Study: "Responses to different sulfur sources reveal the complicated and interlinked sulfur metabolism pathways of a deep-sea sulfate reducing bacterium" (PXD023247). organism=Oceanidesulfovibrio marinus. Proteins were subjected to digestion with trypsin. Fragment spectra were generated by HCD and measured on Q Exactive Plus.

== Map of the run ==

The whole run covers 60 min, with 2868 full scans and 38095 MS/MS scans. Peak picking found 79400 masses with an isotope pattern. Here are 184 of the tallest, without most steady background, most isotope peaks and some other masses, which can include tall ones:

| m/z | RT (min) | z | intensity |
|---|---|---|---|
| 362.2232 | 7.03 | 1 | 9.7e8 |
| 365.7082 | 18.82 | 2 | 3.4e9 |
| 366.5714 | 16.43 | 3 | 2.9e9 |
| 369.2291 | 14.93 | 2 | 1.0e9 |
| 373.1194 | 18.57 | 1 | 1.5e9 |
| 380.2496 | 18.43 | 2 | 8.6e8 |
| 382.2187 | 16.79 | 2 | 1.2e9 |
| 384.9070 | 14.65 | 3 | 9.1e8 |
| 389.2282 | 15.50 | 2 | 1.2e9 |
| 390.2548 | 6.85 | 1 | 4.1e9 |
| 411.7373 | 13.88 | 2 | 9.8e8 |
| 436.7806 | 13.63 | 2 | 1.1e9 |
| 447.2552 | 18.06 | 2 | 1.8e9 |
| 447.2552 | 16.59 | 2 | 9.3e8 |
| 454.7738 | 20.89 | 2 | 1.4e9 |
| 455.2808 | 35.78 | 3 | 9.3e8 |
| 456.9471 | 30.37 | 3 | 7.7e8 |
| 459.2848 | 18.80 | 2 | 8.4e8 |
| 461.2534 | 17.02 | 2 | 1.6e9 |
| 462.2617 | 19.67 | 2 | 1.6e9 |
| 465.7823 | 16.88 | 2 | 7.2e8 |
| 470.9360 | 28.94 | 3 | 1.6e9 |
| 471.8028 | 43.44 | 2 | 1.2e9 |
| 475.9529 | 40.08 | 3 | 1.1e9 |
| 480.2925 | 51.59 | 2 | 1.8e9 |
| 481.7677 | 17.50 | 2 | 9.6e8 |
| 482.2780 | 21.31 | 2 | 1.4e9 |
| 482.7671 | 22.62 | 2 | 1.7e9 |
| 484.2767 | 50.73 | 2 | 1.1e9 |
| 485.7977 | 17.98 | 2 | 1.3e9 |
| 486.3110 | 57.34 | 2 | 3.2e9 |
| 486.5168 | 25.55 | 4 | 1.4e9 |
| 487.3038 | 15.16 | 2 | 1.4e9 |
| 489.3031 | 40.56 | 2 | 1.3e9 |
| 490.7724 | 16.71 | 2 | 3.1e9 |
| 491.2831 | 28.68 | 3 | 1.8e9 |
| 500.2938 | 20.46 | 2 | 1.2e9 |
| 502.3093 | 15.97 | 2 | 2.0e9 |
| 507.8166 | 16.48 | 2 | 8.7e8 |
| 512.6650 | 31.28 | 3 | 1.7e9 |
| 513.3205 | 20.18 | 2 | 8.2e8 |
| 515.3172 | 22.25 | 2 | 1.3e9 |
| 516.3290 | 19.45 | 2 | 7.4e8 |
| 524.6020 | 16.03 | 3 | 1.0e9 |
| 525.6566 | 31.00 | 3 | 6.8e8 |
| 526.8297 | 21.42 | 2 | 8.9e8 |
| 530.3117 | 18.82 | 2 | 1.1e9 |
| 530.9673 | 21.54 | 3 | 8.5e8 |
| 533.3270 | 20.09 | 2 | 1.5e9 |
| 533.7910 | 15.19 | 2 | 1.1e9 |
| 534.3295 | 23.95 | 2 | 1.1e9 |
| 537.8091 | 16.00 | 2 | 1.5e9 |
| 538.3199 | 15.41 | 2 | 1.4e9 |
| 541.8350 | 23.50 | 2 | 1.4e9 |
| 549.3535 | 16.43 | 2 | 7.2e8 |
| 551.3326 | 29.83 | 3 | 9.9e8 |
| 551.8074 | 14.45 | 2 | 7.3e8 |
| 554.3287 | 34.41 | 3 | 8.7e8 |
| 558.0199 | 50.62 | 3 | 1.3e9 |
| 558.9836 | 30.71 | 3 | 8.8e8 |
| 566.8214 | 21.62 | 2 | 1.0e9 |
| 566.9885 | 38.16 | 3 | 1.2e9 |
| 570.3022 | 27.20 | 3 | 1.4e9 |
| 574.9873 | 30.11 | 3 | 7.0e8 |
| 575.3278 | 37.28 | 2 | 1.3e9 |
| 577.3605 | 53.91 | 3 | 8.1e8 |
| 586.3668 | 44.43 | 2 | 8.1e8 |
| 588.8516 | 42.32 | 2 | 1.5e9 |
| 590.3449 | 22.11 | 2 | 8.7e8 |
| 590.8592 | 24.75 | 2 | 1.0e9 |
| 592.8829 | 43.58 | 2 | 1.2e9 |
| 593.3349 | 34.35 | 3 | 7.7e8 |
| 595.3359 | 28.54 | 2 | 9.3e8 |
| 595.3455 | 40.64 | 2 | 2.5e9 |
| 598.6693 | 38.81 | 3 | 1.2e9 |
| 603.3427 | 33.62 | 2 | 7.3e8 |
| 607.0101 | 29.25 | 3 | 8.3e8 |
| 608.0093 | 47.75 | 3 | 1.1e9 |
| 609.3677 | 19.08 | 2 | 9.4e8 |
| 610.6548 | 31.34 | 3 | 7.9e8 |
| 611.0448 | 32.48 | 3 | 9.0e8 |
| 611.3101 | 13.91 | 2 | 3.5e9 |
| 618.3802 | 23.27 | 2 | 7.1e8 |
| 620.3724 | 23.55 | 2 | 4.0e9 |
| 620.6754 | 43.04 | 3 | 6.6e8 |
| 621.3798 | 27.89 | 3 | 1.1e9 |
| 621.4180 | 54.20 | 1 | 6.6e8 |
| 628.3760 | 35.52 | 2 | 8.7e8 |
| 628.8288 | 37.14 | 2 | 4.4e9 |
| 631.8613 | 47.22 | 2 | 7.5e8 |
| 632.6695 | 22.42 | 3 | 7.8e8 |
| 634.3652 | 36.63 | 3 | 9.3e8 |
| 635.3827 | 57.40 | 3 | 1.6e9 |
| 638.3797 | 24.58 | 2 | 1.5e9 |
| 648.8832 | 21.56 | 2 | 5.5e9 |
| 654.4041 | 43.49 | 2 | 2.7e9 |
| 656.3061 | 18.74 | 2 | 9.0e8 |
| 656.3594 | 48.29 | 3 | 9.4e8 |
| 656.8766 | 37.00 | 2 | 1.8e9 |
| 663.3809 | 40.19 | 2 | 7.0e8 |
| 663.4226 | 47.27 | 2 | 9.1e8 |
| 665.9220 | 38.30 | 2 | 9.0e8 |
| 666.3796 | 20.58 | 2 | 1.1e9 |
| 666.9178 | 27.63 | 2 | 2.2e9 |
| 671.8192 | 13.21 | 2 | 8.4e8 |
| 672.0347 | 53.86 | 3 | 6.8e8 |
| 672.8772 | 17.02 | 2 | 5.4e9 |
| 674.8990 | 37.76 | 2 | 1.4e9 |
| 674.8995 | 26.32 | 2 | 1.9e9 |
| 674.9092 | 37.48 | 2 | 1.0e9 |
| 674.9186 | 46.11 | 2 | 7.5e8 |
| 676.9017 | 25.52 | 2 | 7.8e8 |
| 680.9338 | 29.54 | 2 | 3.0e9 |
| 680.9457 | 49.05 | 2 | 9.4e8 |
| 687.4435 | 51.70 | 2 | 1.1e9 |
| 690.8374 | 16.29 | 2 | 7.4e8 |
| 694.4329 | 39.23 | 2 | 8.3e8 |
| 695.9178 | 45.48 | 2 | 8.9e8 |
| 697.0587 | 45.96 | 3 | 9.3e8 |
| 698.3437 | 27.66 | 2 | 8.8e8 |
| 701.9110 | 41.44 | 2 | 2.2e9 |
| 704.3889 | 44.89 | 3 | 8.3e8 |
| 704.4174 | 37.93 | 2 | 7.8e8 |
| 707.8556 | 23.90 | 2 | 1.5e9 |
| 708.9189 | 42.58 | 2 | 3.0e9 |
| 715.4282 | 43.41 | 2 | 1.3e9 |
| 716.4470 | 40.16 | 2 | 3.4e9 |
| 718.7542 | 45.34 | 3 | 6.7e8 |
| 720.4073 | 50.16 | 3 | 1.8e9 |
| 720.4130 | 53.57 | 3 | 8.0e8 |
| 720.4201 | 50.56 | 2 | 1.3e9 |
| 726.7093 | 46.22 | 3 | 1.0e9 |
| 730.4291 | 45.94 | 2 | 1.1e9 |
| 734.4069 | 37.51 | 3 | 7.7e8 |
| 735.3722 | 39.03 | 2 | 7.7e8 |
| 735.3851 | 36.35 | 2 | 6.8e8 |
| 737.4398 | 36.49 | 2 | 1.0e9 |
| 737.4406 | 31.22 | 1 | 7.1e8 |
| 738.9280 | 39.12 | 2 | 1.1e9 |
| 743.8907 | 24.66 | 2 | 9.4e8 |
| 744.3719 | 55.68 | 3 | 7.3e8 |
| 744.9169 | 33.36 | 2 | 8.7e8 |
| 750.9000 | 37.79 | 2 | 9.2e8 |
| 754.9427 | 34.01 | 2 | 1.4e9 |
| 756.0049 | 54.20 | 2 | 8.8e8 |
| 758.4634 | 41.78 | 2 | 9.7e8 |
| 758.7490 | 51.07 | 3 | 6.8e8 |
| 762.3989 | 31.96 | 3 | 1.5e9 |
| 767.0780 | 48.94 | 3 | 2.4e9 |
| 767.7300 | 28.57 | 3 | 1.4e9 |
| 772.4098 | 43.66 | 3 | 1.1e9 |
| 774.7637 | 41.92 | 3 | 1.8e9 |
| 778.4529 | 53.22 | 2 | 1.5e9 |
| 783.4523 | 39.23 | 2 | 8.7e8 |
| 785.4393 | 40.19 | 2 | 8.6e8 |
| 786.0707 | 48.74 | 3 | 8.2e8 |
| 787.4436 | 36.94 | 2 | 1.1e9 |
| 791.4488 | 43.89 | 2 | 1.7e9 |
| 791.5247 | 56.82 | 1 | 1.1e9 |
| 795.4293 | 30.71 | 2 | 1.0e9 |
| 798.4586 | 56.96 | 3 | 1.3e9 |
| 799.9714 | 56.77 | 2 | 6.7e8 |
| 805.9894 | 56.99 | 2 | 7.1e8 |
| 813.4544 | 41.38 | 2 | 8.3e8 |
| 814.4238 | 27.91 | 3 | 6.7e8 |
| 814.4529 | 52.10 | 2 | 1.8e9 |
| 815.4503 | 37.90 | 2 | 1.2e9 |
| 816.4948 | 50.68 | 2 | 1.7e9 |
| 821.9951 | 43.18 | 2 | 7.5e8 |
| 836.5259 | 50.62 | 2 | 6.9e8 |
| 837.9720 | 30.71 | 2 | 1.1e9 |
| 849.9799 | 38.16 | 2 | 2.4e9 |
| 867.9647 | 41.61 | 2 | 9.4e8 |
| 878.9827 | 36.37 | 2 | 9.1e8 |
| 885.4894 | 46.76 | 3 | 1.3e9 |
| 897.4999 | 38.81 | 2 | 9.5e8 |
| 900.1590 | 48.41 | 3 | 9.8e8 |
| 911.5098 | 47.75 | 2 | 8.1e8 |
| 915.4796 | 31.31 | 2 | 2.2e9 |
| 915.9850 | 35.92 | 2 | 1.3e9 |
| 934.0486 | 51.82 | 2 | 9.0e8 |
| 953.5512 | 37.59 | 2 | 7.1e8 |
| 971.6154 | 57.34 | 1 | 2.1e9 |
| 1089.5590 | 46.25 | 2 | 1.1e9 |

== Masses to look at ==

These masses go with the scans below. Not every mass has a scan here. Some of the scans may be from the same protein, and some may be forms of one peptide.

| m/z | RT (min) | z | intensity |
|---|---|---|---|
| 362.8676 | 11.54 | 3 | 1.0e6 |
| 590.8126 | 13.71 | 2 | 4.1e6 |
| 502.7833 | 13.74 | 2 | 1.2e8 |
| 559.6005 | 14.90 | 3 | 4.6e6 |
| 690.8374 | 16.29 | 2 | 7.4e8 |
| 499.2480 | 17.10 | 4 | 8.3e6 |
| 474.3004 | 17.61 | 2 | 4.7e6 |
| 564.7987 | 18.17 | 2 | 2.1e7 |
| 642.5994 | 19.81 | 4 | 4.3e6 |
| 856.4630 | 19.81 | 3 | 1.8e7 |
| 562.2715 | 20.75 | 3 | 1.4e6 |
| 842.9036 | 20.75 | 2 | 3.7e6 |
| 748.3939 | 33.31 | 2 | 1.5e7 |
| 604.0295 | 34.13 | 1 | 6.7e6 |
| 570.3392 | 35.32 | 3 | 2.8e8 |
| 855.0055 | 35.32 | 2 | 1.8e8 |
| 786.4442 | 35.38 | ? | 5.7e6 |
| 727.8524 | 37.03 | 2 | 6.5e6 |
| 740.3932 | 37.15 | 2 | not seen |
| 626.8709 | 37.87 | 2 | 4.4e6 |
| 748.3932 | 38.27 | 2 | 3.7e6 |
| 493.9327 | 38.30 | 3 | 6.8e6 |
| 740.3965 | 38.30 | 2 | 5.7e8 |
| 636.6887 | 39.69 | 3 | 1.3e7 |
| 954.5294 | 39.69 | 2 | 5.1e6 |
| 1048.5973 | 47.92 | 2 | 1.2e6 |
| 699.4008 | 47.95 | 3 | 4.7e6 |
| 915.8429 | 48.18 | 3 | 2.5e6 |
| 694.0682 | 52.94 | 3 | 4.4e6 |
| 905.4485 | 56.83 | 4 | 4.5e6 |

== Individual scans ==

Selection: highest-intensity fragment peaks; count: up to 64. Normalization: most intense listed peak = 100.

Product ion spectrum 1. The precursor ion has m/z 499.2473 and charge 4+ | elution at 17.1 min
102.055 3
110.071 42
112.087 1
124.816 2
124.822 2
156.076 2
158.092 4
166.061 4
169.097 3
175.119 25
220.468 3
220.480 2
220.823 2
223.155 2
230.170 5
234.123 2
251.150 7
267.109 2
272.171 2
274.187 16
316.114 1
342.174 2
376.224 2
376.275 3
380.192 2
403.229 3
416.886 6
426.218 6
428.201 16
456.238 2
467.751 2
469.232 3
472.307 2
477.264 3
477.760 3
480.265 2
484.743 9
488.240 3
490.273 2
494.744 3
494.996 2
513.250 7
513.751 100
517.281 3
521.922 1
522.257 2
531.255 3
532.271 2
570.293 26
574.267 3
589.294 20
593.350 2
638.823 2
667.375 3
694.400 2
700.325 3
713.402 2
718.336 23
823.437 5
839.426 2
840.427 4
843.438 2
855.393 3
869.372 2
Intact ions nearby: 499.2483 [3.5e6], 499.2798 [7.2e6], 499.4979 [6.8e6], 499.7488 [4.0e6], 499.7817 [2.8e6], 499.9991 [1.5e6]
Putative IDs: unidentified

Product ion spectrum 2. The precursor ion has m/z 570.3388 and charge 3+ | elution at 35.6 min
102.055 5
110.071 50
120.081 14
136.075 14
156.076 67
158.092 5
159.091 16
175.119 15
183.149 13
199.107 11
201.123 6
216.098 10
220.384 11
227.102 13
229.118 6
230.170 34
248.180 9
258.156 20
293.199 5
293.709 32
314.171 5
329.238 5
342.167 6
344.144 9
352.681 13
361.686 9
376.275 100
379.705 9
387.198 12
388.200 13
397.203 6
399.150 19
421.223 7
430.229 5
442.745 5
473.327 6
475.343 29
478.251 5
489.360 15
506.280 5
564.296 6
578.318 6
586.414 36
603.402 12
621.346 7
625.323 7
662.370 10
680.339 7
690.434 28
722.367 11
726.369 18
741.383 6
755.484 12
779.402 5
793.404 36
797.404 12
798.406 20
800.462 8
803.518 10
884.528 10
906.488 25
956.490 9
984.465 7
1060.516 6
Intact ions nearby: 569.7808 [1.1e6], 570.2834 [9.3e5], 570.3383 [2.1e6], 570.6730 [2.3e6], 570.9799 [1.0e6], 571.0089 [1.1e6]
Putative IDs:
1. (+229.16)-NYNTAIISQVK(+229.16) 99%
Source protein: Phosphoenolpyruvate synthase (DQK91_06945, A0A6P1ZK04)
What each peak is: 136.075 (immonium Y), 230.170 (tag ion), 376.275 (y1), 475.343 (y2), 603.402 (y3), 690.434 (y4), 722.367 (b4), 793.404 (b5), 803.518 (y5), 906.488 (b6)

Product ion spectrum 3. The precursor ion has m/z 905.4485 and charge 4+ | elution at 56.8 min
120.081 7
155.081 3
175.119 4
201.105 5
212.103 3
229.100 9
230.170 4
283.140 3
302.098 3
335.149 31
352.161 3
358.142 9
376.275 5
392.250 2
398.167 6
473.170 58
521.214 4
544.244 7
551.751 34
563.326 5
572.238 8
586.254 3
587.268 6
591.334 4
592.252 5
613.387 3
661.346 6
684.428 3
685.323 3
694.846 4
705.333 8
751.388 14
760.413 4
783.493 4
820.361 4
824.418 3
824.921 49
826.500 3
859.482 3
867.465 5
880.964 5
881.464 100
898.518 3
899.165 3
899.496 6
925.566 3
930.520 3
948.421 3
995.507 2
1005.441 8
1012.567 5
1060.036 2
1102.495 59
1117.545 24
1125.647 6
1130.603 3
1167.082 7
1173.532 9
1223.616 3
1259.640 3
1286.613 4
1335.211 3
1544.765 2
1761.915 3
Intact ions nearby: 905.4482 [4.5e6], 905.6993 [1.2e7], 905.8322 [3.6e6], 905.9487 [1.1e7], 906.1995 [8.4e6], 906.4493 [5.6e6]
Putative IDs:
1. (+229.16)-VFDRPEGC(+57.02)PTLFIPMEDVLAPGGADLAADC(+57.02)R 99%
Source protein: Gamma-glutamylcyclotransferase (E8L03_04625, A0ABX6NCC8)
What each peak is: 120.081 (immonium F), 155.081 (internal-PG), 175.119 (y1), 201.105 (internal-PM-CO), 212.103 (internal-PGG), 229.100 (internal-PM), 230.170 (tag ion), 283.140 (internal-APGG), 335.149 (y2), 358.142 (internal-PME), 398.167 (internal-PGGAD), 473.170 (internal-PMED), 521.214 (y4), 551.751 (y11(2+)), 572.238 (internal-PMEDV), 587.268 (y12(2+)), 591.334 (b3), 592.252 (y5), 685.323 (internal-PMEDVL), 694.846 (b10(2+)), 705.333 (y6), 751.388 (b11(2+)), 820.361 (y7), 824.921 (b12(2+)), 881.464 (b13(2+)), 948.421 (y9), 995.507 (b15(2+)), 1005.441 (y10), 1060.036 (b16(2+)), 1102.495 (y11), 1117.545 (b17(2+)), 1167.082 (b18(2+)), 1173.532 (y12), 1223.616 (b19(2+)), 1286.613 (y13), 1761.915 (b13)

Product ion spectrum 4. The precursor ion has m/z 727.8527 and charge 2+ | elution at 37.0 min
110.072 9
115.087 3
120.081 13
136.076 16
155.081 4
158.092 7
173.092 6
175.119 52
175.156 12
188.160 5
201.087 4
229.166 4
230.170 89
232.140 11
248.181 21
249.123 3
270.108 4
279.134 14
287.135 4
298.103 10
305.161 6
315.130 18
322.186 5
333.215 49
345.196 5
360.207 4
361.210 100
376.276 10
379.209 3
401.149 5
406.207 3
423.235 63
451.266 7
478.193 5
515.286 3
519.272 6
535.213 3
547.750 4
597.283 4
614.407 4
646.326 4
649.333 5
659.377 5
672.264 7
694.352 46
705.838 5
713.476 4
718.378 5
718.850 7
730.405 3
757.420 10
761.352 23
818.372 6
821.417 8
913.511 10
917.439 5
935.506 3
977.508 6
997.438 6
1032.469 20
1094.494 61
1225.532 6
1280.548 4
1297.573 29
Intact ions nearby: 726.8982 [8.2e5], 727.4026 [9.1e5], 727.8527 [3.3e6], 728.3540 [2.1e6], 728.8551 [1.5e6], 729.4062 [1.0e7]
Putative IDs:
1. (+229.16)-MPGMDGVDTFR 99%
Source protein: Response regulator (DQK91_19325, A0A6P1ZF86)
What each peak is: 120.081 (immonium F), 155.081 (internal-PG), 158.092 (y1-NH3), 175.119 (y1), 230.170 (tag ion), 249.123 (internal-TF), 305.161 (y2-NH3), 322.186 (y2), 333.215 (a1), 361.210 (b1), 401.149 (internal-PGMD), 406.207 (y3-NH3), 423.235 (y3), 515.286 (b3), 547.750 (y10(2+)), 646.326 (b4), 694.352 (y6), 718.850 (p-H2O(2+)), 761.352 (b5), 818.372 (b6), 917.439 (b7), 997.438 (y9), 1032.469 (b8), 1094.494 (y10)

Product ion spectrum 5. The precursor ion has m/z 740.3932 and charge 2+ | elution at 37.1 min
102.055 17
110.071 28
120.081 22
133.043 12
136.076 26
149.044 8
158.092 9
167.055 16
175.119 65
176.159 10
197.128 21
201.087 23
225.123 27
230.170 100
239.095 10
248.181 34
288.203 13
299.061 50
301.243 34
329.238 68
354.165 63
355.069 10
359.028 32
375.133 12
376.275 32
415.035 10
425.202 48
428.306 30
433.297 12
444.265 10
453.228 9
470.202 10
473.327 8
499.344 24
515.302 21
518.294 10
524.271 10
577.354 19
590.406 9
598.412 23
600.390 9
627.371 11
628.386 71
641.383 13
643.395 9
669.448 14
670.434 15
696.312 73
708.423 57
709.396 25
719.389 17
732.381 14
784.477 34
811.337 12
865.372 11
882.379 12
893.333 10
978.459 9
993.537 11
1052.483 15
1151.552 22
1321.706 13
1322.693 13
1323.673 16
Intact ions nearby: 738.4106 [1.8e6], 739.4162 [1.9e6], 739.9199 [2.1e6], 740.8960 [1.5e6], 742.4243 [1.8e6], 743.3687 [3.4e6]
Putative IDs:
1. (+229.16)-VVAVADNEMFR 99%
Source protein: Phosphoenolpyruvate synthase (DQK91_06945, A0A6P1ZK04)
What each peak is: 102.055 (immonium E), 120.081 (immonium F), 158.092 (y1-NH3), 175.119 (y1), 230.170 (tag ion), 301.243 (a1), 329.238 (b1), 375.133 (internal-NEM), 428.306 (b2), 453.228 (y3), 499.344 (b3), 598.412 (b4), 669.448 (b5), 696.312 (y5), 784.477 (b6), 811.337 (y6), 882.379 (y7), 1052.483 (y9), 1151.552 (y10)

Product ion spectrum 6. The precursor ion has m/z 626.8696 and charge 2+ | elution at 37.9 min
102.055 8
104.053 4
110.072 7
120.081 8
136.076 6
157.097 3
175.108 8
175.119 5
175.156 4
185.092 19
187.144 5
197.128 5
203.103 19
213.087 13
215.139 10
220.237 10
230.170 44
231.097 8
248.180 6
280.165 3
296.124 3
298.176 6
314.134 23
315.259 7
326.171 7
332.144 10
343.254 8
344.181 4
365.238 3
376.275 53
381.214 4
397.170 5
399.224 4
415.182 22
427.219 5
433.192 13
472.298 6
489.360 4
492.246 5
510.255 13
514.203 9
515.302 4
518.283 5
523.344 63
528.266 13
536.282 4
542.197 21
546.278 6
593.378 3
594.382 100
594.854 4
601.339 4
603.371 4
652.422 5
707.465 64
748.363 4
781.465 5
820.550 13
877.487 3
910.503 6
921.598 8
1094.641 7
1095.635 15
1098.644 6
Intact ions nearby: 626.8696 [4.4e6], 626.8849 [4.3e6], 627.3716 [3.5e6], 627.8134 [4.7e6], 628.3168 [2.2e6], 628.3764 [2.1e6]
Putative IDs:
1. TTETLIAFK(+229.16) 99%
Source protein: Lrp/AsnC family transcriptional regulator (DQK91_05615, A0A6P1ZI76)
What each peak is: 102.055 (immonium E), 120.081 (immonium F), 175.108 (a2), 185.092 (b2-H2O), 187.144 (internal-TL-CO), 197.128 (internal-TL-H2O), 203.103 (b2), 213.087 (internal-TE-H2O), 215.139 (internal-TL), 230.170 (tag ion), 231.097 (internal-TE), 314.134 (b3-H2O), 326.171 (internal-ETL-H2O), 332.144 (b3), 344.181 (internal-ETL), 376.275 (y1), 415.182 (b4-H2O), 433.192 (b4), 518.283 (a5), 523.344 (y2), 528.266 (b5-H2O), 546.278 (b5), 594.382 (y3), 707.465 (y4), 820.550 (y5), 921.598 (y6)

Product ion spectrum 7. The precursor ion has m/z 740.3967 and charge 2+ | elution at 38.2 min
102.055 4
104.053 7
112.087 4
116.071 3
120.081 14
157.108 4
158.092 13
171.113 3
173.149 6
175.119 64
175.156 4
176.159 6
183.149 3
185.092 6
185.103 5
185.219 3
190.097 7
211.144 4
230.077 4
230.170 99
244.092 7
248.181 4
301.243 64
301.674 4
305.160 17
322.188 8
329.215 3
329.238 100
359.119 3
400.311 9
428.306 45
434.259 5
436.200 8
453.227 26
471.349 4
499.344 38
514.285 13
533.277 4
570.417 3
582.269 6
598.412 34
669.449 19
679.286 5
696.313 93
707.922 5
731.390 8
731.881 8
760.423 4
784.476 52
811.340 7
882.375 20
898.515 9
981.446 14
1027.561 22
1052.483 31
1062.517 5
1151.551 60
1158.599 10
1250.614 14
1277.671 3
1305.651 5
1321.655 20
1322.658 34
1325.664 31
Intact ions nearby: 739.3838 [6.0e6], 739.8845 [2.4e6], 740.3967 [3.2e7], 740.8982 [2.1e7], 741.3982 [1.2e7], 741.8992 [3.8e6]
Same precursor as scan 5. Recurring here: that scan's b6, y1, y3, y5, y6, y7, y9 and y10.
Putative IDs:
1. (+229.16)-VVAVADNEMFR 99%
Source protein: Phosphoenolpyruvate synthase (DQK91_06945, A0A6P1ZK04)
What each peak is: 102.055 (immonium E), 104.053 (immonium M), 112.087 (immonium R-NH3), 120.081 (immonium F), 157.108 (y1-H2O), 158.092 (y1-NH3), 171.113 (internal-VA), 175.119 (y1), 230.077 (internal-DN), 230.170 (tag ion), 244.092 (internal-NE), 301.243 (a1), 305.160 (y2-NH3), 322.188 (y2), 329.238 (b1), 359.119 (internal-DNE), 400.311 (a2), 428.306 (b2), 436.200 (y3-NH3), 453.227 (y3), 471.349 (a3), 499.344 (b3), 570.417 (a4), 582.269 (y4), 598.412 (b4), 669.449 (b5), 679.286 (y5-NH3), 696.313 (y5), 731.390 (p-H2O(2+)), 731.881 (p-NH3(2+)), 784.476 (b6), 811.340 (y6), 882.375 (y7), 898.515 (b7), 981.446 (y8), 1027.561 (b8), 1052.483 (y9), 1151.551 (y10), 1158.599 (b9)

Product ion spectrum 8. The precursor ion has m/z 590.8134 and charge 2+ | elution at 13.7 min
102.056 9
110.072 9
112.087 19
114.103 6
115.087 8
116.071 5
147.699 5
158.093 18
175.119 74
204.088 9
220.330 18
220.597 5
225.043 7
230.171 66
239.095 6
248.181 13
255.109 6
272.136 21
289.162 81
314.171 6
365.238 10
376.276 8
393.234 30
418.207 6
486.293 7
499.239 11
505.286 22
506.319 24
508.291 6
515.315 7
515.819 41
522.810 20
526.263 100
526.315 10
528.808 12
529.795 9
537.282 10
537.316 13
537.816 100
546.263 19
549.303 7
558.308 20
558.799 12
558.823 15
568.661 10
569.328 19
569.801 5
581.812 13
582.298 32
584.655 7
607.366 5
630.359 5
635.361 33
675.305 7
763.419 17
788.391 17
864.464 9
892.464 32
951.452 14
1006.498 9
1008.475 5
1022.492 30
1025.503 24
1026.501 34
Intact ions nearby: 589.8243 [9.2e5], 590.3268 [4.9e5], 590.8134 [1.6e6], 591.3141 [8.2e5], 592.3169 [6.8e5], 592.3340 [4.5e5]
Putative IDs:
1. (+229.16)-YIEQENR 99%
Source protein: Glycosyltransferase (E8L03_01190, A0ABX6NAK2)
What each peak is: 102.056 (immonium E), 112.087 (immonium R-NH3), 158.093 (y1-NH3), 175.119 (y1), 230.171 (tag ion), 272.136 (y2-NH3), 289.162 (y2), 365.238 (a1), 393.234 (b1), 418.207 (y3), 506.319 (b2), 546.263 (y4), 581.812 (p-H2O(2+)), 582.298 (p-NH3(2+)), 607.366 (a3), 635.361 (b3), 675.305 (y5), 763.419 (b4), 788.391 (y6), 864.464 (a5), 892.464 (b5), 1006.498 (b6)

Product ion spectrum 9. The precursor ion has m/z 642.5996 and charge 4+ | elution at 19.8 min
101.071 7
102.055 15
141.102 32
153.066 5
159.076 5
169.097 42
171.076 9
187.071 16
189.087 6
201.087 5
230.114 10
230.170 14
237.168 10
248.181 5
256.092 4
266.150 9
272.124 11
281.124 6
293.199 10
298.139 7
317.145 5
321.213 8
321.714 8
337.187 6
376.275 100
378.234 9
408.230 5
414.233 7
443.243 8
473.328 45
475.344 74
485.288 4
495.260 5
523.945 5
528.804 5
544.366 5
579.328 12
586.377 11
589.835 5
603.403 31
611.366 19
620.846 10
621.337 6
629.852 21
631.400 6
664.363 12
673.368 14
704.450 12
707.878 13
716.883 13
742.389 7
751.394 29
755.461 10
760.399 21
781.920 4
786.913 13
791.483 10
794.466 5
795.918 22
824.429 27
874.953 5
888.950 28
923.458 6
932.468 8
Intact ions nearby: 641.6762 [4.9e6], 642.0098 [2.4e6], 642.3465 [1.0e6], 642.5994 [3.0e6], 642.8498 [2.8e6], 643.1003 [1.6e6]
Putative IDs:
1. (+229.16)-RLGAEVNSTTSSSAGESTQVK(+229.16) 99%
Source protein: Phosphoenolpyruvate synthase (DQK91_06945, A0A6P1ZK04)
What each peak is: 101.071 (immonium Q), 102.055 (immonium E), 159.076 (internal-SA), 171.076 (internal-ST-H2O), 187.071 (internal-GE), 189.087 (internal-ST), 201.087 (internal-AE), 230.114 (internal-TQ), 230.170 (tag ion), 317.145 (internal-STQ), 376.275 (y1), 475.344 (y2), 485.288 (b7(2+)), 528.804 (b8(2+)), 579.328 (b9(2+)), 586.377 (y3-NH3), 603.403 (y3), 620.846 (b10-H2O(2+)), 621.337 (b10-NH3(2+)), 629.852 (b10(2+)), 664.363 (b11-H2O(2+)), 673.368 (b11(2+)), 704.450 (y4), 707.878 (b12-H2O(2+)), 716.883 (b12(2+)), 751.394 (b13-H2O(2+)), 760.399 (b13(2+)), 786.913 (b14-H2O(2+)), 791.483 (y5), 795.918 (b14(2+)), 824.429 (b15(2+)), 888.950 (b16(2+)), 923.458 (b17-H2O(2+)), 932.468 (b17(2+))

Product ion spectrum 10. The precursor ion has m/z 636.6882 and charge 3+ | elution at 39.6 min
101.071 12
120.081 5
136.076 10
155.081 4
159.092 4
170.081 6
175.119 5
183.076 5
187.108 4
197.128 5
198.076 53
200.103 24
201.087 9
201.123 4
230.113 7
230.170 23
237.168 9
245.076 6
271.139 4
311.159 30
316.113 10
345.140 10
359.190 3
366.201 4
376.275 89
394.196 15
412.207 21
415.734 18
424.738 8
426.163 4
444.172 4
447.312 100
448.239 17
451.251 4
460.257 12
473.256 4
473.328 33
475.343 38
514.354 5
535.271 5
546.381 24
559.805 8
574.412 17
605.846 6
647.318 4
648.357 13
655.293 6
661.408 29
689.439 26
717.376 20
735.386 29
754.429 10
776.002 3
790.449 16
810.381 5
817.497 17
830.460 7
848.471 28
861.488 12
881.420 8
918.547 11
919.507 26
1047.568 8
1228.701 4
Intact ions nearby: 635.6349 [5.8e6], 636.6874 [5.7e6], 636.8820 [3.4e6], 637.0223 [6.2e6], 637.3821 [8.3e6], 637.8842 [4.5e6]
Putative IDs:
1. (+229.16)-W(+31.99)SLSLAQAEDVAK(+229.16) 90%
Source protein: Phosphoenolpyruvate synthase (DQK91_06945, A0A6P1ZK04)
What each peak is: 101.071 (immonium Q), 159.092 (immonium W), 183.076 (internal-AE-H2O), 200.103 (internal-AQ), 201.087 (internal-AE), 201.123 (internal-SL), 230.170 (tag ion), 245.076 (internal-ED), 271.139 (internal-AQA), 316.113 (internal-AED), 376.275 (y1), 444.172 (internal-QAED), 447.312 (y2), 448.239 (b1), 535.271 (b2), 546.381 (y3), 648.357 (b3), 661.408 (y4), 717.376 (b4-H2O), 735.386 (b4), 790.449 (y5), 830.460 (b5-H2O), 848.471 (b5), 861.488 (y6), 919.507 (b6), 1047.568 (b7)

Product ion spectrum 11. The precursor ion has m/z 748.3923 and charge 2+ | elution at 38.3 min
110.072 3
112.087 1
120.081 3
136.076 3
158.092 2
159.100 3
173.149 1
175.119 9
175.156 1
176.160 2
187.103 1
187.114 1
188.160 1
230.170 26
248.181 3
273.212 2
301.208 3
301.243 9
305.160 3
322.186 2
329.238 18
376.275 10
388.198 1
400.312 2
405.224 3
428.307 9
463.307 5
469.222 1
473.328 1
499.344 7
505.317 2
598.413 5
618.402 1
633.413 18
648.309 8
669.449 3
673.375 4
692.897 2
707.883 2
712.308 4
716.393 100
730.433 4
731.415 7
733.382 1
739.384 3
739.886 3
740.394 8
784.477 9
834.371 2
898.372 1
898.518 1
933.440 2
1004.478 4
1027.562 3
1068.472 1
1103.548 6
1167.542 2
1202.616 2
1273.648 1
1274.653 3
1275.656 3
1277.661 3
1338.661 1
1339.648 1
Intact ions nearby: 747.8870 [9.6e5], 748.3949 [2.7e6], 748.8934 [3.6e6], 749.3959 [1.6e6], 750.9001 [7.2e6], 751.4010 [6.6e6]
Compared with scan 7, this peptide measures about 15.99 Da heavier. The peaks in common include scan 7's b3, b4, b5, b6, b7, b8, y1 and y2. Moved by the same mass: scan 7's y3 to 469.222, y5 to 712.308, y7 to 898.372, y9 to 1068.472, y10 to 1167.542.
Putative IDs:
1. (+229.16)-VVAVADNEM(+15.99)FR 99%
Source protein: Phosphoenolpyruvate synthase (DQK91_06945, A0A6P1ZK04)
What each peak is: 112.087 (immonium R-NH3), 120.081 (immonium F), 158.092 (y1-NH3), 175.119 (y1), 230.170 (tag ion), 301.243 (a1), 305.160 (y2-NH3), 322.186 (y2), 329.238 (b1), 400.312 (a2), 405.224 (y3-CH4SO), 428.307 (b2), 469.222 (y3), 499.344 (b3), 598.413 (b4), 648.309 (y5-CH4SO), 669.449 (b5), 712.308 (y5), 716.393 (p-CH4SO(2+)), 739.384 (p-H2O(2+)), 739.886 (p-NH3(2+)), 784.477 (b6), 834.371 (y7-CH4SO), 898.372 (y7), 898.518 (b7), 933.440 (y8-CH4SO), 1004.478 (y9-CH4SO), 1027.562 (b8), 1068.472 (y9), 1103.548 (y10-CH4SO), 1167.542 (y10)

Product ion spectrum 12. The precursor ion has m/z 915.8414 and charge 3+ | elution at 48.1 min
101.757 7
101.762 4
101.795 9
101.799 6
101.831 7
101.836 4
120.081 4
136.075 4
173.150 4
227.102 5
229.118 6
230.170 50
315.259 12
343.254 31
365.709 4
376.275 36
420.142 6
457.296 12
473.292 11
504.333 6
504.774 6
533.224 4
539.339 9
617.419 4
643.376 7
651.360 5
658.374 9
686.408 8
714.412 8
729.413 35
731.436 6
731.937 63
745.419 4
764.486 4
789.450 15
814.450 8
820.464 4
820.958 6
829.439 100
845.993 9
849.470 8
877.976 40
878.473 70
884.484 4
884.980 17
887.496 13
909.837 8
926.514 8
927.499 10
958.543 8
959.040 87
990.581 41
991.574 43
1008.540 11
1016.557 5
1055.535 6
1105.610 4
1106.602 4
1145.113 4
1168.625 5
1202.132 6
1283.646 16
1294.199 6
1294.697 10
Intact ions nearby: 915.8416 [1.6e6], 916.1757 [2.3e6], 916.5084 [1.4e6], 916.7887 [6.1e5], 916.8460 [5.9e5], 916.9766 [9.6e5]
Putative IDs:
1. (+229.16)-INWADPEIN(+0.98)K(+229.16)DPEFLQK(+229.16) 99%
Source protein: Phosphoenolpyruvate synthase (DQK91_06945, A0A6P1ZK04)
What each peak is: 120.081 (immonium F), 227.102 (internal-PE), 229.118 (internal-IN(+0.98)), 230.170 (tag ion), 315.259 (a1), 343.254 (b1), 376.275 (y1), 457.296 (b2), 473.292 (internal-N(+0.98)K(+229.16)), 504.333 (y2), 617.419 (y3), 643.376 (b3), 714.412 (b4), 731.937 (y8(2+)), 764.486 (y4), 789.450 (y9(2+)), 820.958 (b10(2+)), 829.439 (b5), 845.993 (y10(2+)), 878.473 (b11(2+)), 909.837 (p-H2O(3+)), 927.499 (internal-PEIN(+0.98)K(+229.16)D), 959.040 (y12(2+)), 990.581 (y6), 1016.557 (y13(2+)), 1055.535 (b7), 1105.610 (y7), 1145.113 (y15(2+)), 1168.625 (b8), 1202.132 (y16(2+)), 1283.646 (b9)

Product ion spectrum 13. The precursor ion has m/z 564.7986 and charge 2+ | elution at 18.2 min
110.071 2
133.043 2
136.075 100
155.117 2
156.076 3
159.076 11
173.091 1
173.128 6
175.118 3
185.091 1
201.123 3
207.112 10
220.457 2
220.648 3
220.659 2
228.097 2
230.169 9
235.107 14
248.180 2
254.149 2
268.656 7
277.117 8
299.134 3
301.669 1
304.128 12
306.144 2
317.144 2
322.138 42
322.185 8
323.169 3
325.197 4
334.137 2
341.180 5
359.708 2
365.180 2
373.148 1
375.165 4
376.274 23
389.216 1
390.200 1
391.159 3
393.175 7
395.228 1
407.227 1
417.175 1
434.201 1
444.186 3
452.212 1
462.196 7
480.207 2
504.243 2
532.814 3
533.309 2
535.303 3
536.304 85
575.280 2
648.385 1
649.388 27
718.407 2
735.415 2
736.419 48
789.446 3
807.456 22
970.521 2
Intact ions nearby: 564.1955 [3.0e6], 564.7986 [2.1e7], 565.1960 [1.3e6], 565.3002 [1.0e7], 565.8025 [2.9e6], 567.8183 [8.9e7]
Putative IDs:
1. SAYASIC(+57.02)K(+229.16) 99%
Source protein: Phosphoenolpyruvate synthase (DQK91_06945, A0A6P1ZK04)
What each peak is: 133.043 (immonium C(cam)), 136.075 (immonium Y), 159.076 (b2), 173.128 (internal-SI-CO), 201.123 (internal-SI), 207.112 (internal-AY-CO), 230.169 (tag ion), 235.107 (internal-AY), 304.128 (b3-H2O), 306.144 (internal-AYA), 322.138 (b3), 359.708 (y4-H2O(2+)), 365.180 (a4), 375.165 (b4-H2O), 376.274 (y1), 393.175 (b4), 395.228 (y5-H2O(2+)), 452.212 (a5), 462.196 (b5-H2O), 480.207 (b5), 536.304 (y2), 575.280 (b6-H2O), 649.388 (y3), 718.407 (y4-H2O), 736.419 (y4), 789.446 (y5-H2O), 807.456 (y5), 970.521 (y6)

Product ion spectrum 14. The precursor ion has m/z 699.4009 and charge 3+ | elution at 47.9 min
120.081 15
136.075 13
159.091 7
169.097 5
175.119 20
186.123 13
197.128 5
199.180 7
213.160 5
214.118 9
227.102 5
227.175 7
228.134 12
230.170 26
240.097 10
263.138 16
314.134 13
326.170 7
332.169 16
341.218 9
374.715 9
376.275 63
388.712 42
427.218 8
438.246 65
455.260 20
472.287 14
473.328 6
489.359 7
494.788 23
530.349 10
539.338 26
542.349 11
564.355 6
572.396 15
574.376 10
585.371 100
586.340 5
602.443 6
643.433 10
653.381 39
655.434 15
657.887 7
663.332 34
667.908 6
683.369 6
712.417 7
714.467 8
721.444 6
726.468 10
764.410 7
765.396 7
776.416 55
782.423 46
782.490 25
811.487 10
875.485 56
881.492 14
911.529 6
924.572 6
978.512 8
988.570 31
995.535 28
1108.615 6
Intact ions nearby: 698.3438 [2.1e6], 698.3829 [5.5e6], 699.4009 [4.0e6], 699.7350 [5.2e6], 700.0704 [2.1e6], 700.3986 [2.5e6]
Putative IDs:
1. (+229.16)-M(+15.99)TNAIVLINVENYK(+229.16) 99%
Source protein: Lrp/AsnC family transcriptional regulator (DQK91_05615, A0A6P1ZI76)
What each peak is: 136.075 (immonium Y), 230.170 (tag ion), 341.218 (internal-LIN), 376.275 (y1), 539.338 (y2), 653.381 (y3), 663.332 (b4), 712.417 (b5-CH4SO), 764.410 (y4-H2O), 765.396 (y4-NH3), 776.416 (b5), 782.423 (y4), 811.487 (b6-CH4SO), 875.485 (b6), 881.492 (y5), 924.572 (b7-CH4SO), 978.512 (y6-NH3), 988.570 (b7), 995.535 (y6), 1108.615 (y7)

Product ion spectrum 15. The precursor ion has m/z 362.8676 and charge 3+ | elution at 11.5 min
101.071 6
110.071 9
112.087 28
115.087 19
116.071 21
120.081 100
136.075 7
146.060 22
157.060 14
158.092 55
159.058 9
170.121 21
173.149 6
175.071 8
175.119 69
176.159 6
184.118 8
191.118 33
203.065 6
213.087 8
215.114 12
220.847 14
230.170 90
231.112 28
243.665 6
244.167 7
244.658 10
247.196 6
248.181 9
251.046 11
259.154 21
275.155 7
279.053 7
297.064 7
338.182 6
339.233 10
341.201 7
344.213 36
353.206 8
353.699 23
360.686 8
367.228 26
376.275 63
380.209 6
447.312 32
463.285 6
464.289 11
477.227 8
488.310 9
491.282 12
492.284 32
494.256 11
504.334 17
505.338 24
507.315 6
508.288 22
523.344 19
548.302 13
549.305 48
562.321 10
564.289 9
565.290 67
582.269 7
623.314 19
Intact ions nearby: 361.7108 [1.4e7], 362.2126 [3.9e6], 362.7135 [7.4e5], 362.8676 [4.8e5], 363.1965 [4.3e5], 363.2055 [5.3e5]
Putative IDs:
1. (+229.16)-HPDGLYR 99%
Source protein: Glycosyltransferase (E8L03_01190, A0ABX6NAK2)
What each peak is: 110.071 (immonium H), 112.087 (immonium R-NH3), 136.075 (immonium Y), 158.092 (y1-NH3), 175.119 (y1), 184.118 (b1(2+)), 230.170 (tag ion), 338.182 (y2), 339.233 (a1), 360.686 (y6(2+)), 367.228 (b1), 508.288 (y4), 623.314 (y5)

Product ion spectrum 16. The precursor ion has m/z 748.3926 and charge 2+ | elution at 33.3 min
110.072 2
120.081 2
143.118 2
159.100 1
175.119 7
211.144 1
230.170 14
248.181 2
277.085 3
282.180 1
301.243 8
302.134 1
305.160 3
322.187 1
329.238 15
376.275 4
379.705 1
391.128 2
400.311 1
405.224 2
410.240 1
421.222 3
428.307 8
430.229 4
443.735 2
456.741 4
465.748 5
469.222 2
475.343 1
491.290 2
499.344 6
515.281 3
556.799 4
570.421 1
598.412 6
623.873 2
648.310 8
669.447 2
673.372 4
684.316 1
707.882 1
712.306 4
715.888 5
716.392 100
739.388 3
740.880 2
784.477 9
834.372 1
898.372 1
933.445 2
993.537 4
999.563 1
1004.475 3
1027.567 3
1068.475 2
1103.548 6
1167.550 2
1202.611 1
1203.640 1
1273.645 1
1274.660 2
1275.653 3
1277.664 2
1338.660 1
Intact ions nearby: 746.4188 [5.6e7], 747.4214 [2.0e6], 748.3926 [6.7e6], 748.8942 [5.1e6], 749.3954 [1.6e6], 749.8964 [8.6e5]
Same precursor as scan 11, but 5 min earlier. Recurring here: that scan's b8, y1, y2, y3, y5, y7, y9 and y10.
Putative IDs:
1. (+229.16)-VVAVADNEM(+15.99)FR 99%
Source protein: Phosphoenolpyruvate synthase (DQK91_06945, A0A6P1ZK04)
What each peak is: 120.081 (immonium F), 175.119 (y1), 230.170 (tag ion), 301.243 (a1), 305.160 (y2-NH3), 322.187 (y2), 329.238 (b1), 391.128 (internal-NEM(+15.99)), 400.311 (a2), 405.224 (y3-CH4SO), 428.307 (b2), 469.222 (y3), 499.344 (b3), 570.421 (a4), 598.412 (b4), 648.310 (y5-CH4SO), 669.447 (b5), 712.306 (y5), 716.392 (p-CH4SO(2+)), 739.388 (p-H2O(2+)), 784.477 (b6), 834.372 (y7-CH4SO), 898.372 (y7), 933.445 (y8-CH4SO), 999.563 (a8), 1004.475 (y9-CH4SO), 1027.567 (b8), 1068.475 (y9), 1103.548 (y10-CH4SO), 1167.550 (y10)

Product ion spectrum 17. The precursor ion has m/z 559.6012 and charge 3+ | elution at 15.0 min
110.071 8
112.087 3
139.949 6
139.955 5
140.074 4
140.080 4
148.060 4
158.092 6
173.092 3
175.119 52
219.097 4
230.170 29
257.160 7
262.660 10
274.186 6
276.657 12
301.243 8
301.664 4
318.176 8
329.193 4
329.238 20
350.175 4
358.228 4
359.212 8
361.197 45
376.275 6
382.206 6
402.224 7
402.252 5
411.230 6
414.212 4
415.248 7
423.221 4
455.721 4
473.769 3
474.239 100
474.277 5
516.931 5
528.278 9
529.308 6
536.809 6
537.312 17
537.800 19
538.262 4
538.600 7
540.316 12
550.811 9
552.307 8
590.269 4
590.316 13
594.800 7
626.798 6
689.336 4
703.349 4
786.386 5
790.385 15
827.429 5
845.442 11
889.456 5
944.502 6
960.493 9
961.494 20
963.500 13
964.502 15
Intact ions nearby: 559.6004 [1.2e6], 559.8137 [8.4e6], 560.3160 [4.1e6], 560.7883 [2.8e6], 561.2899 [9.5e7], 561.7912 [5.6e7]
Putative IDs:
1. (+229.16)-ANHM(+15.99)QM(+15.99)LNDWR 99%
Source protein: Cytochrome C (DQK91_17345, A0A6P1ZCN3)
What each peak is: 110.071 (immonium H), 112.087 (immonium R-NH3), 158.092 (y1-NH3), 175.119 (y1), 230.170 (tag ion), 276.657 (b3(2+)), 350.175 (b4(2+)), 361.197 (y2), 415.248 (b2), 538.262 (p-CH4SO(3+)), 538.600 (p-CH4SO(3+) iso1), 552.307 (b3), 590.269 (y4), 703.349 (y5), 786.386 (y6-CH4SO)

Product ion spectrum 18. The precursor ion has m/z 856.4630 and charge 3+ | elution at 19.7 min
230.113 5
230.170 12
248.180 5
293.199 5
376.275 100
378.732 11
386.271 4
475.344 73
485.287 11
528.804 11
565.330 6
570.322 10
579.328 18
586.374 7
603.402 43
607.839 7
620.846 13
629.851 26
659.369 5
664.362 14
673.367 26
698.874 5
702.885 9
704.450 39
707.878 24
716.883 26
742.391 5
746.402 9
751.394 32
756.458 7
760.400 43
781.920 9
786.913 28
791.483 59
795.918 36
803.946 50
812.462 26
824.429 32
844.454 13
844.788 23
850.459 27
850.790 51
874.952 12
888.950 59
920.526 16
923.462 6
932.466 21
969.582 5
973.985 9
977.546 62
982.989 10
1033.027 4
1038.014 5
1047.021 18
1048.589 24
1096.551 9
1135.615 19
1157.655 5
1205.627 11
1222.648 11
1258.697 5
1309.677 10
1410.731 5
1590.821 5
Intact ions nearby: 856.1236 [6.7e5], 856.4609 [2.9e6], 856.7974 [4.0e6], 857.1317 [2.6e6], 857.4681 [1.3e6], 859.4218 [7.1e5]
Same neutral mass as scan 9, at another charge and at about the same time. The peaks in common include scan 9's b15(2+), b16(2+), b17(2+), y1, y2, y3, y4 and y5.
Putative IDs:
1. (+229.16)-RLGAEVNSTTSSSAGESTQVK(+229.16) 99%
Source protein: Phosphoenolpyruvate synthase (DQK91_06945, A0A6P1ZK04)
What each peak is: 230.113 (internal-TQ), 230.170 (tag ion), 376.275 (y1), 378.732 (b5(2+)), 386.271 (b1), 475.344 (y2), 485.287 (b7(2+)), 528.804 (b8(2+)), 570.322 (b9-H2O(2+)), 579.328 (b9(2+)), 586.374 (y3-NH3), 603.402 (y3), 620.846 (b10-H2O(2+)), 629.851 (b10(2+)), 664.362 (b11-H2O(2+)), 673.367 (b11(2+)), 704.450 (y4), 707.878 (b12-H2O(2+)), 716.883 (b12(2+)), 751.394 (b13-H2O(2+)), 756.458 (b5), 760.400 (b13(2+)), 786.913 (b14-H2O(2+)), 791.483 (y5), 795.918 (b14(2+)), 824.429 (b15(2+)), 850.459 (p-H2O(3+)), 850.790 (p-NH3(3+)), 888.950 (b16(2+)), 920.526 (y6), 923.462 (b17-H2O(2+)), 932.466 (b17(2+)), 973.985 (b18-H2O(2+)), 977.546 (y7), 982.989 (b18(2+)), 1038.014 (b19-H2O(2+)), 1047.021 (b19(2+)), 1048.589 (y8), 1096.551 (b20(2+)), 1135.615 (y9), 1157.655 (b9), 1205.627 (y10-NH3), 1222.648 (y10), 1258.697 (b10), 1309.677 (y11), 1410.731 (y12), 1590.821 (b14)

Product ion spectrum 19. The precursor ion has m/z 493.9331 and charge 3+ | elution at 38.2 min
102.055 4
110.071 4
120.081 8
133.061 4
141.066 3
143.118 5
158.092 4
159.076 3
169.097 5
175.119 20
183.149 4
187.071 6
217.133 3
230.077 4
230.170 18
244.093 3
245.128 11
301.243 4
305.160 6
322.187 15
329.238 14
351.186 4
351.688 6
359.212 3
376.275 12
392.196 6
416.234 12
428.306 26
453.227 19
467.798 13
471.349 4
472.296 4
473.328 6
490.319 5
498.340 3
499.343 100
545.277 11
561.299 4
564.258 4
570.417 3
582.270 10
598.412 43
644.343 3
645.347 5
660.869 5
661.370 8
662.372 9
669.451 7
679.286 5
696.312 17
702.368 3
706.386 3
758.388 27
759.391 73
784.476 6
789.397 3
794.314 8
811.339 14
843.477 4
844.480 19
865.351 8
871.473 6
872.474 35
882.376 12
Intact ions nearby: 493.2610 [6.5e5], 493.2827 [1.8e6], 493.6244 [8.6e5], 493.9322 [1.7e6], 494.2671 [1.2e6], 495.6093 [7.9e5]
Same neutral mass as scan 7, at another charge and at about the same time. The peaks in common include that scan's b6, y1, y2, y3, y4, y5, y6 and y7.
Putative IDs:
1. (+229.16)-VVAVADNEMFR 99%
Source protein: Phosphoenolpyruvate synthase (DQK91_06945, A0A6P1ZK04)
What each peak is: 102.055 (immonium E), 120.081 (immonium F), 158.092 (y1-NH3), 159.076 (internal-AD-CO), 175.119 (y1), 187.071 (internal-AD), 230.077 (internal-DN), 230.170 (tag ion), 244.093 (internal-NE), 301.243 (a1), 305.160 (y2-NH3), 322.187 (y2), 329.238 (b1), 428.306 (b2), 453.227 (y3), 471.349 (a3), 499.343 (b3), 564.258 (y4-H2O), 570.417 (a4), 582.270 (y4), 598.412 (b4), 669.451 (b5), 679.286 (y5-NH3), 696.312 (y5), 784.476 (b6), 794.314 (y6-NH3), 811.339 (y6), 865.351 (y7-NH3), 882.376 (y7)

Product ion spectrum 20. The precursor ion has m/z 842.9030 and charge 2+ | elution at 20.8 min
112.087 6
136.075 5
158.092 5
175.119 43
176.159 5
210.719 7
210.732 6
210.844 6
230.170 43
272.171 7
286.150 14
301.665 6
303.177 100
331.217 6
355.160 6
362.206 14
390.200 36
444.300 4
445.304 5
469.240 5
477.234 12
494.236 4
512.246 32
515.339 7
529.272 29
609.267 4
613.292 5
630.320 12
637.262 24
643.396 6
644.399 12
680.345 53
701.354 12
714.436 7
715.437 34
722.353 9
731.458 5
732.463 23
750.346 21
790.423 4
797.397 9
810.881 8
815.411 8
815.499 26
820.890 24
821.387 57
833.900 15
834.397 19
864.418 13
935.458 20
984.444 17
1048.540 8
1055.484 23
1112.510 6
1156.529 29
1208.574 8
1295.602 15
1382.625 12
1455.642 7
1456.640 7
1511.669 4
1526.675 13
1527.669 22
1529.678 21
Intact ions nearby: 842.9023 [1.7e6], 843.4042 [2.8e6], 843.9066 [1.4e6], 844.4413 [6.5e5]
Putative IDs:
1. (+229.16)-C(+57.02)SC(+57.02)IAYATPEQR 99%
Source protein: Uncharacterized protein (DQK91_06645, A0A6P1ZIA7)
What each peak is: 112.087 (immonium R-NH3), 136.075 (immonium Y), 158.092 (y1-NH3), 175.119 (y1), 230.170 (tag ion), 286.150 (y2-NH3), 303.177 (y2), 355.160 (internal-PEQ), 362.206 (a1), 390.200 (b1), 477.234 (b2), 512.246 (y4-NH3), 529.272 (y4), 609.267 (a3), 613.292 (y5-NH3), 630.320 (y5), 637.262 (b3), 701.354 (y6), 722.353 (a4), 750.346 (b4), 821.387 (b5), 833.900 (p-H2O(2+)), 834.397 (p-H2O(2+) iso1), 864.418 (y7), 935.458 (y8), 984.444 (b6), 1048.540 (y9), 1055.484 (b7), 1156.529 (b8), 1208.574 (y10), 1295.602 (y11), 1382.625 (b10)

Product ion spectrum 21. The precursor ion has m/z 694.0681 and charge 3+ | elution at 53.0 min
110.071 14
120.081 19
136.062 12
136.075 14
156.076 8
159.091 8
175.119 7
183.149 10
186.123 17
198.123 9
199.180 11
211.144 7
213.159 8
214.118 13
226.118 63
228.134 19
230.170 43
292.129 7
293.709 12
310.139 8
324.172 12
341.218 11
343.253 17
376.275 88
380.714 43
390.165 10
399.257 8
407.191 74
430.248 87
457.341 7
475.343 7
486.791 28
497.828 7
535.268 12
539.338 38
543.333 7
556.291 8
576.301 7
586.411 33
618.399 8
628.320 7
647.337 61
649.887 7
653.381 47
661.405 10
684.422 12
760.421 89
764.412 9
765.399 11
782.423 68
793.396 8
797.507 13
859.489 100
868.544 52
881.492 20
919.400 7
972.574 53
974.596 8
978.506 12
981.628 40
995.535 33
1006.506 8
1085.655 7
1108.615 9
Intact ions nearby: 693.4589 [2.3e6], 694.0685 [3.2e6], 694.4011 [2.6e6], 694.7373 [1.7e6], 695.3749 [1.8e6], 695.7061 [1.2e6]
Against scan 14, the neutral mass is about 16.00 Da lighter. Recurring here: that scan's y1, y2, y3, y4, y5, y6 and y7. Moved by the same mass: scan 14's b4 to 647.337, b5 to 760.421, b6 to 859.489, b7 to 972.574.
Putative IDs:
1. (+229.16)-MTNAIVLINVENYK(+229.16) 99%
Source protein: Lrp/AsnC family transcriptional regulator (DQK91_05615, A0A6P1ZI76)
What each peak is: 136.075 (immonium Y), 186.123 (internal-NV-CO), 213.159 (internal-IV), 214.118 (internal-NV), 228.134 (internal-IN), 230.170 (tag ion), 341.218 (internal-LIN), 376.275 (y1), 539.338 (y2), 576.301 (b3), 647.337 (b4), 653.381 (y3), 760.421 (b5), 764.412 (y4-H2O), 765.399 (y4-NH3), 782.423 (y4), 859.489 (b6), 881.492 (y5), 972.574 (b7), 978.506 (y6-NH3), 995.535 (y6), 1085.655 (b8), 1108.615 (y7)

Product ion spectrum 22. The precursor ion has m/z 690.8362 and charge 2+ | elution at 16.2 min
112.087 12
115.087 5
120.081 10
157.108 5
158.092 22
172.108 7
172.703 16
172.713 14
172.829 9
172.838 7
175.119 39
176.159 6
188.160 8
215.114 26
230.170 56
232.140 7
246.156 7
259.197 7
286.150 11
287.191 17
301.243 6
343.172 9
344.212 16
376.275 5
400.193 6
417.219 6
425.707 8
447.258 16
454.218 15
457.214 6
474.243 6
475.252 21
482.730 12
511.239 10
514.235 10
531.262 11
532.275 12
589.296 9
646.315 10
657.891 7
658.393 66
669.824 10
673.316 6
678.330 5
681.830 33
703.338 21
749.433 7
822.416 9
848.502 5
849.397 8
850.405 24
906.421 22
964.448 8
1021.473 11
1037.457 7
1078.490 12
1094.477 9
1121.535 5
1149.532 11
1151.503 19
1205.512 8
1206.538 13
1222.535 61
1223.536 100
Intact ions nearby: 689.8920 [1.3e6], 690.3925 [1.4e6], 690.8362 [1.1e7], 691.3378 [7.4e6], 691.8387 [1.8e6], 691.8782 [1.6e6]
Putative IDs:
1. (+229.16)-HPHEM(+15.99)SGGQR 30%
2. anything else 70%
Source protein: ABC transporter ATP-binding protein (E8L03_19515, A0ABX6NJX0), if the peptide is right
What each peak is: 112.087 (immonium R-NH3), 157.108 (y1-H2O), 158.092 (y1-NH3), 175.119 (y1), 230.170 (tag ion), 286.150 (y2-NH3), 343.172 (y3-NH3), 400.193 (y4-NH3), 417.219 (y4), 482.730 (b6(2+)), 511.239 (b7(2+)), 681.830 (p-H2O(2+)), 964.448 (b6), 1021.473 (b7), 1078.490 (b8), 1206.538 (b9)

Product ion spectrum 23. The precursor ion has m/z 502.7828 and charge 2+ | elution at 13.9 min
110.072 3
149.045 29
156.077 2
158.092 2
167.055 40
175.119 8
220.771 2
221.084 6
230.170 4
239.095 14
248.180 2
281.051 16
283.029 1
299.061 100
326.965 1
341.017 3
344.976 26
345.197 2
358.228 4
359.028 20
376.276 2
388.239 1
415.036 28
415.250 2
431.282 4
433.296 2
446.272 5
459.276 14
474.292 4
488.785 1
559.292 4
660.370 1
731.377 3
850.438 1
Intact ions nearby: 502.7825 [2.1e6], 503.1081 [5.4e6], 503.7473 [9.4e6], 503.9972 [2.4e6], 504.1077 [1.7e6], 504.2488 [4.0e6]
Putative IDs:
1. (+229.16)-DVDTAVR 90%
Source protein: Phosphoenolpyruvate synthase (DQK91_06945, A0A6P1ZK04)
What each peak is: 158.092 (y1-NH3), 175.119 (y1), 230.170 (tag ion), 345.197 (b1), 446.272 (y4), 559.292 (b3), 660.370 (y6), 731.377 (b5)

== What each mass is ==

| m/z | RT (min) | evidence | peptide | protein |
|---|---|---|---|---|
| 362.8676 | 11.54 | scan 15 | (+229.16)-HPDGLYR | Glycosyltransferase (A0ABX6NAK2) |
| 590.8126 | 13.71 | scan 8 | (+229.16)-YIEQENR | Glycosyltransferase (A0ABX6NAK2) |
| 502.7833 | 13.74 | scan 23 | (+229.16)-DVDTAVR | Phosphoenolpyruvate synthase (A0A6P1ZK04) |
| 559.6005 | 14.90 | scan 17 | (+229.16)-ANHM(+15.99)QM(+15.99)LNDWR | Cytochrome C (A0A6P1ZCN3) |
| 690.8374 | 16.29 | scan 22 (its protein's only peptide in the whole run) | (+229.16)-HPHEM(+15.99)SGGQR (only a guess) | ABC transporter ATP-binding protein (A0ABX6NJX0), if the peptide is right (rests on one peptide) |
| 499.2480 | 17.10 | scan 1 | not assigned | - |
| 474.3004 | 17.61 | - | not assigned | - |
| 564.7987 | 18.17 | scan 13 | SAYASIC(+57.02)K(+229.16) | Phosphoenolpyruvate synthase (A0A6P1ZK04) |
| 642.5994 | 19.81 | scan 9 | (+229.16)-RLGAEVNSTTSSSAGESTQVK(+229.16) | Phosphoenolpyruvate synthase (A0A6P1ZK04) |
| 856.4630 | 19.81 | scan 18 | (+229.16)-RLGAEVNSTTSSSAGESTQVK(+229.16) | Phosphoenolpyruvate synthase (A0A6P1ZK04) |
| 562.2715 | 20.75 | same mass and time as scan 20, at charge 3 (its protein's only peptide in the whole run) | (+229.16)-C(+57.02)SC(+57.02)IAYATPEQR | Uncharacterized protein (A0A6P1ZIA7) (rests on one peptide) |
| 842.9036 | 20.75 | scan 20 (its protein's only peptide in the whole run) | (+229.16)-C(+57.02)SC(+57.02)IAYATPEQR | Uncharacterized protein (A0A6P1ZIA7) (rests on one peptide) |
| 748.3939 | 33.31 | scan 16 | (+229.16)-VVAVADNEM(+15.99)FR | Phosphoenolpyruvate synthase (A0A6P1ZK04) |
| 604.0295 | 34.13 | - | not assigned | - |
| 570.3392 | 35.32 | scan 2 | (+229.16)-NYNTAIISQVK(+229.16) | Phosphoenolpyruvate synthase (A0A6P1ZK04) |
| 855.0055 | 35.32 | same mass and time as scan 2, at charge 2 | (+229.16)-NYNTAIISQVK(+229.16) | Phosphoenolpyruvate synthase (A0A6P1ZK04) |
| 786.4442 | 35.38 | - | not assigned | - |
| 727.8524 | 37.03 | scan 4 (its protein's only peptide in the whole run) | (+229.16)-MPGMDGVDTFR | Response regulator (A0A6P1ZF86) (rests on one peptide) |
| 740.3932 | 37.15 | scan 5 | (+229.16)-VVAVADNEMFR | Phosphoenolpyruvate synthase (A0A6P1ZK04) |
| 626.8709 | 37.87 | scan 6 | TTETLIAFK(+229.16) | Lrp/AsnC family transcriptional regulator (A0A6P1ZI76) |
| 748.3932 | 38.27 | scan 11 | (+229.16)-VVAVADNEM(+15.99)FR | Phosphoenolpyruvate synthase (A0A6P1ZK04) |
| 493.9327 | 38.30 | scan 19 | (+229.16)-VVAVADNEMFR | Phosphoenolpyruvate synthase (A0A6P1ZK04) |
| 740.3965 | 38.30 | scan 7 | (+229.16)-VVAVADNEMFR | Phosphoenolpyruvate synthase (A0A6P1ZK04) |
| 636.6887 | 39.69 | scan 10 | (+229.16)-W(+31.99)SLSLAQAEDVAK(+229.16) | Phosphoenolpyruvate synthase (A0A6P1ZK04) |
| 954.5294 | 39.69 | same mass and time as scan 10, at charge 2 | (+229.16)-W(+31.99)SLSLAQAEDVAK(+229.16) | Phosphoenolpyruvate synthase (A0A6P1ZK04) |
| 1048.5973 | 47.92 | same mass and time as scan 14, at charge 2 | (+229.16)-M(+15.99)TNAIVLINVENYK(+229.16) | Lrp/AsnC family transcriptional regulator (A0A6P1ZI76) |
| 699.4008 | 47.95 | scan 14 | (+229.16)-M(+15.99)TNAIVLINVENYK(+229.16) | Lrp/AsnC family transcriptional regulator (A0A6P1ZI76) |
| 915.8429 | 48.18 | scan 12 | (+229.16)-INWADPEIN(+0.98)K(+229.16)DPEFLQK(+229.16) | Phosphoenolpyruvate synthase (A0A6P1ZK04) |
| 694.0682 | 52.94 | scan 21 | (+229.16)-MTNAIVLINVENYK(+229.16) | Lrp/AsnC family transcriptional regulator (A0A6P1ZI76) |
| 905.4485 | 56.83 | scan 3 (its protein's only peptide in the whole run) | (+229.16)-VFDRPEGC(+57.02)PTLFIPMEDVLAPGGADLAADC(+57.02)R | Gamma-glutamylcyclotransferase (A0ABX6NCC8) (rests on one peptide) |

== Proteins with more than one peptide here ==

- Scans 2, 5, 7, 9, 10, 11, 12, 13, 16, 18, 19 and 23: 7 peptides of Phosphoenolpyruvate synthase (DQK91_06945, A0A6P1ZK04). These scans cover residues 57-67, 107-123, 127-147, 188-202 and 386-409 of its 1201 residues.
- Scans 6, 14 and 21: 2 peptides of Lrp/AsnC family transcriptional regulator (DQK91_05615, A0A6P1ZI76). These scans cover residues 1-14 and 68-76 of its 92 residues.
- Scans 8 and 15: 2 peptides of Glycosyltransferase (E8L03_01190, A0ABX6NAK2). These scans cover residues 150-156 and 254-260 of its 1065 residues.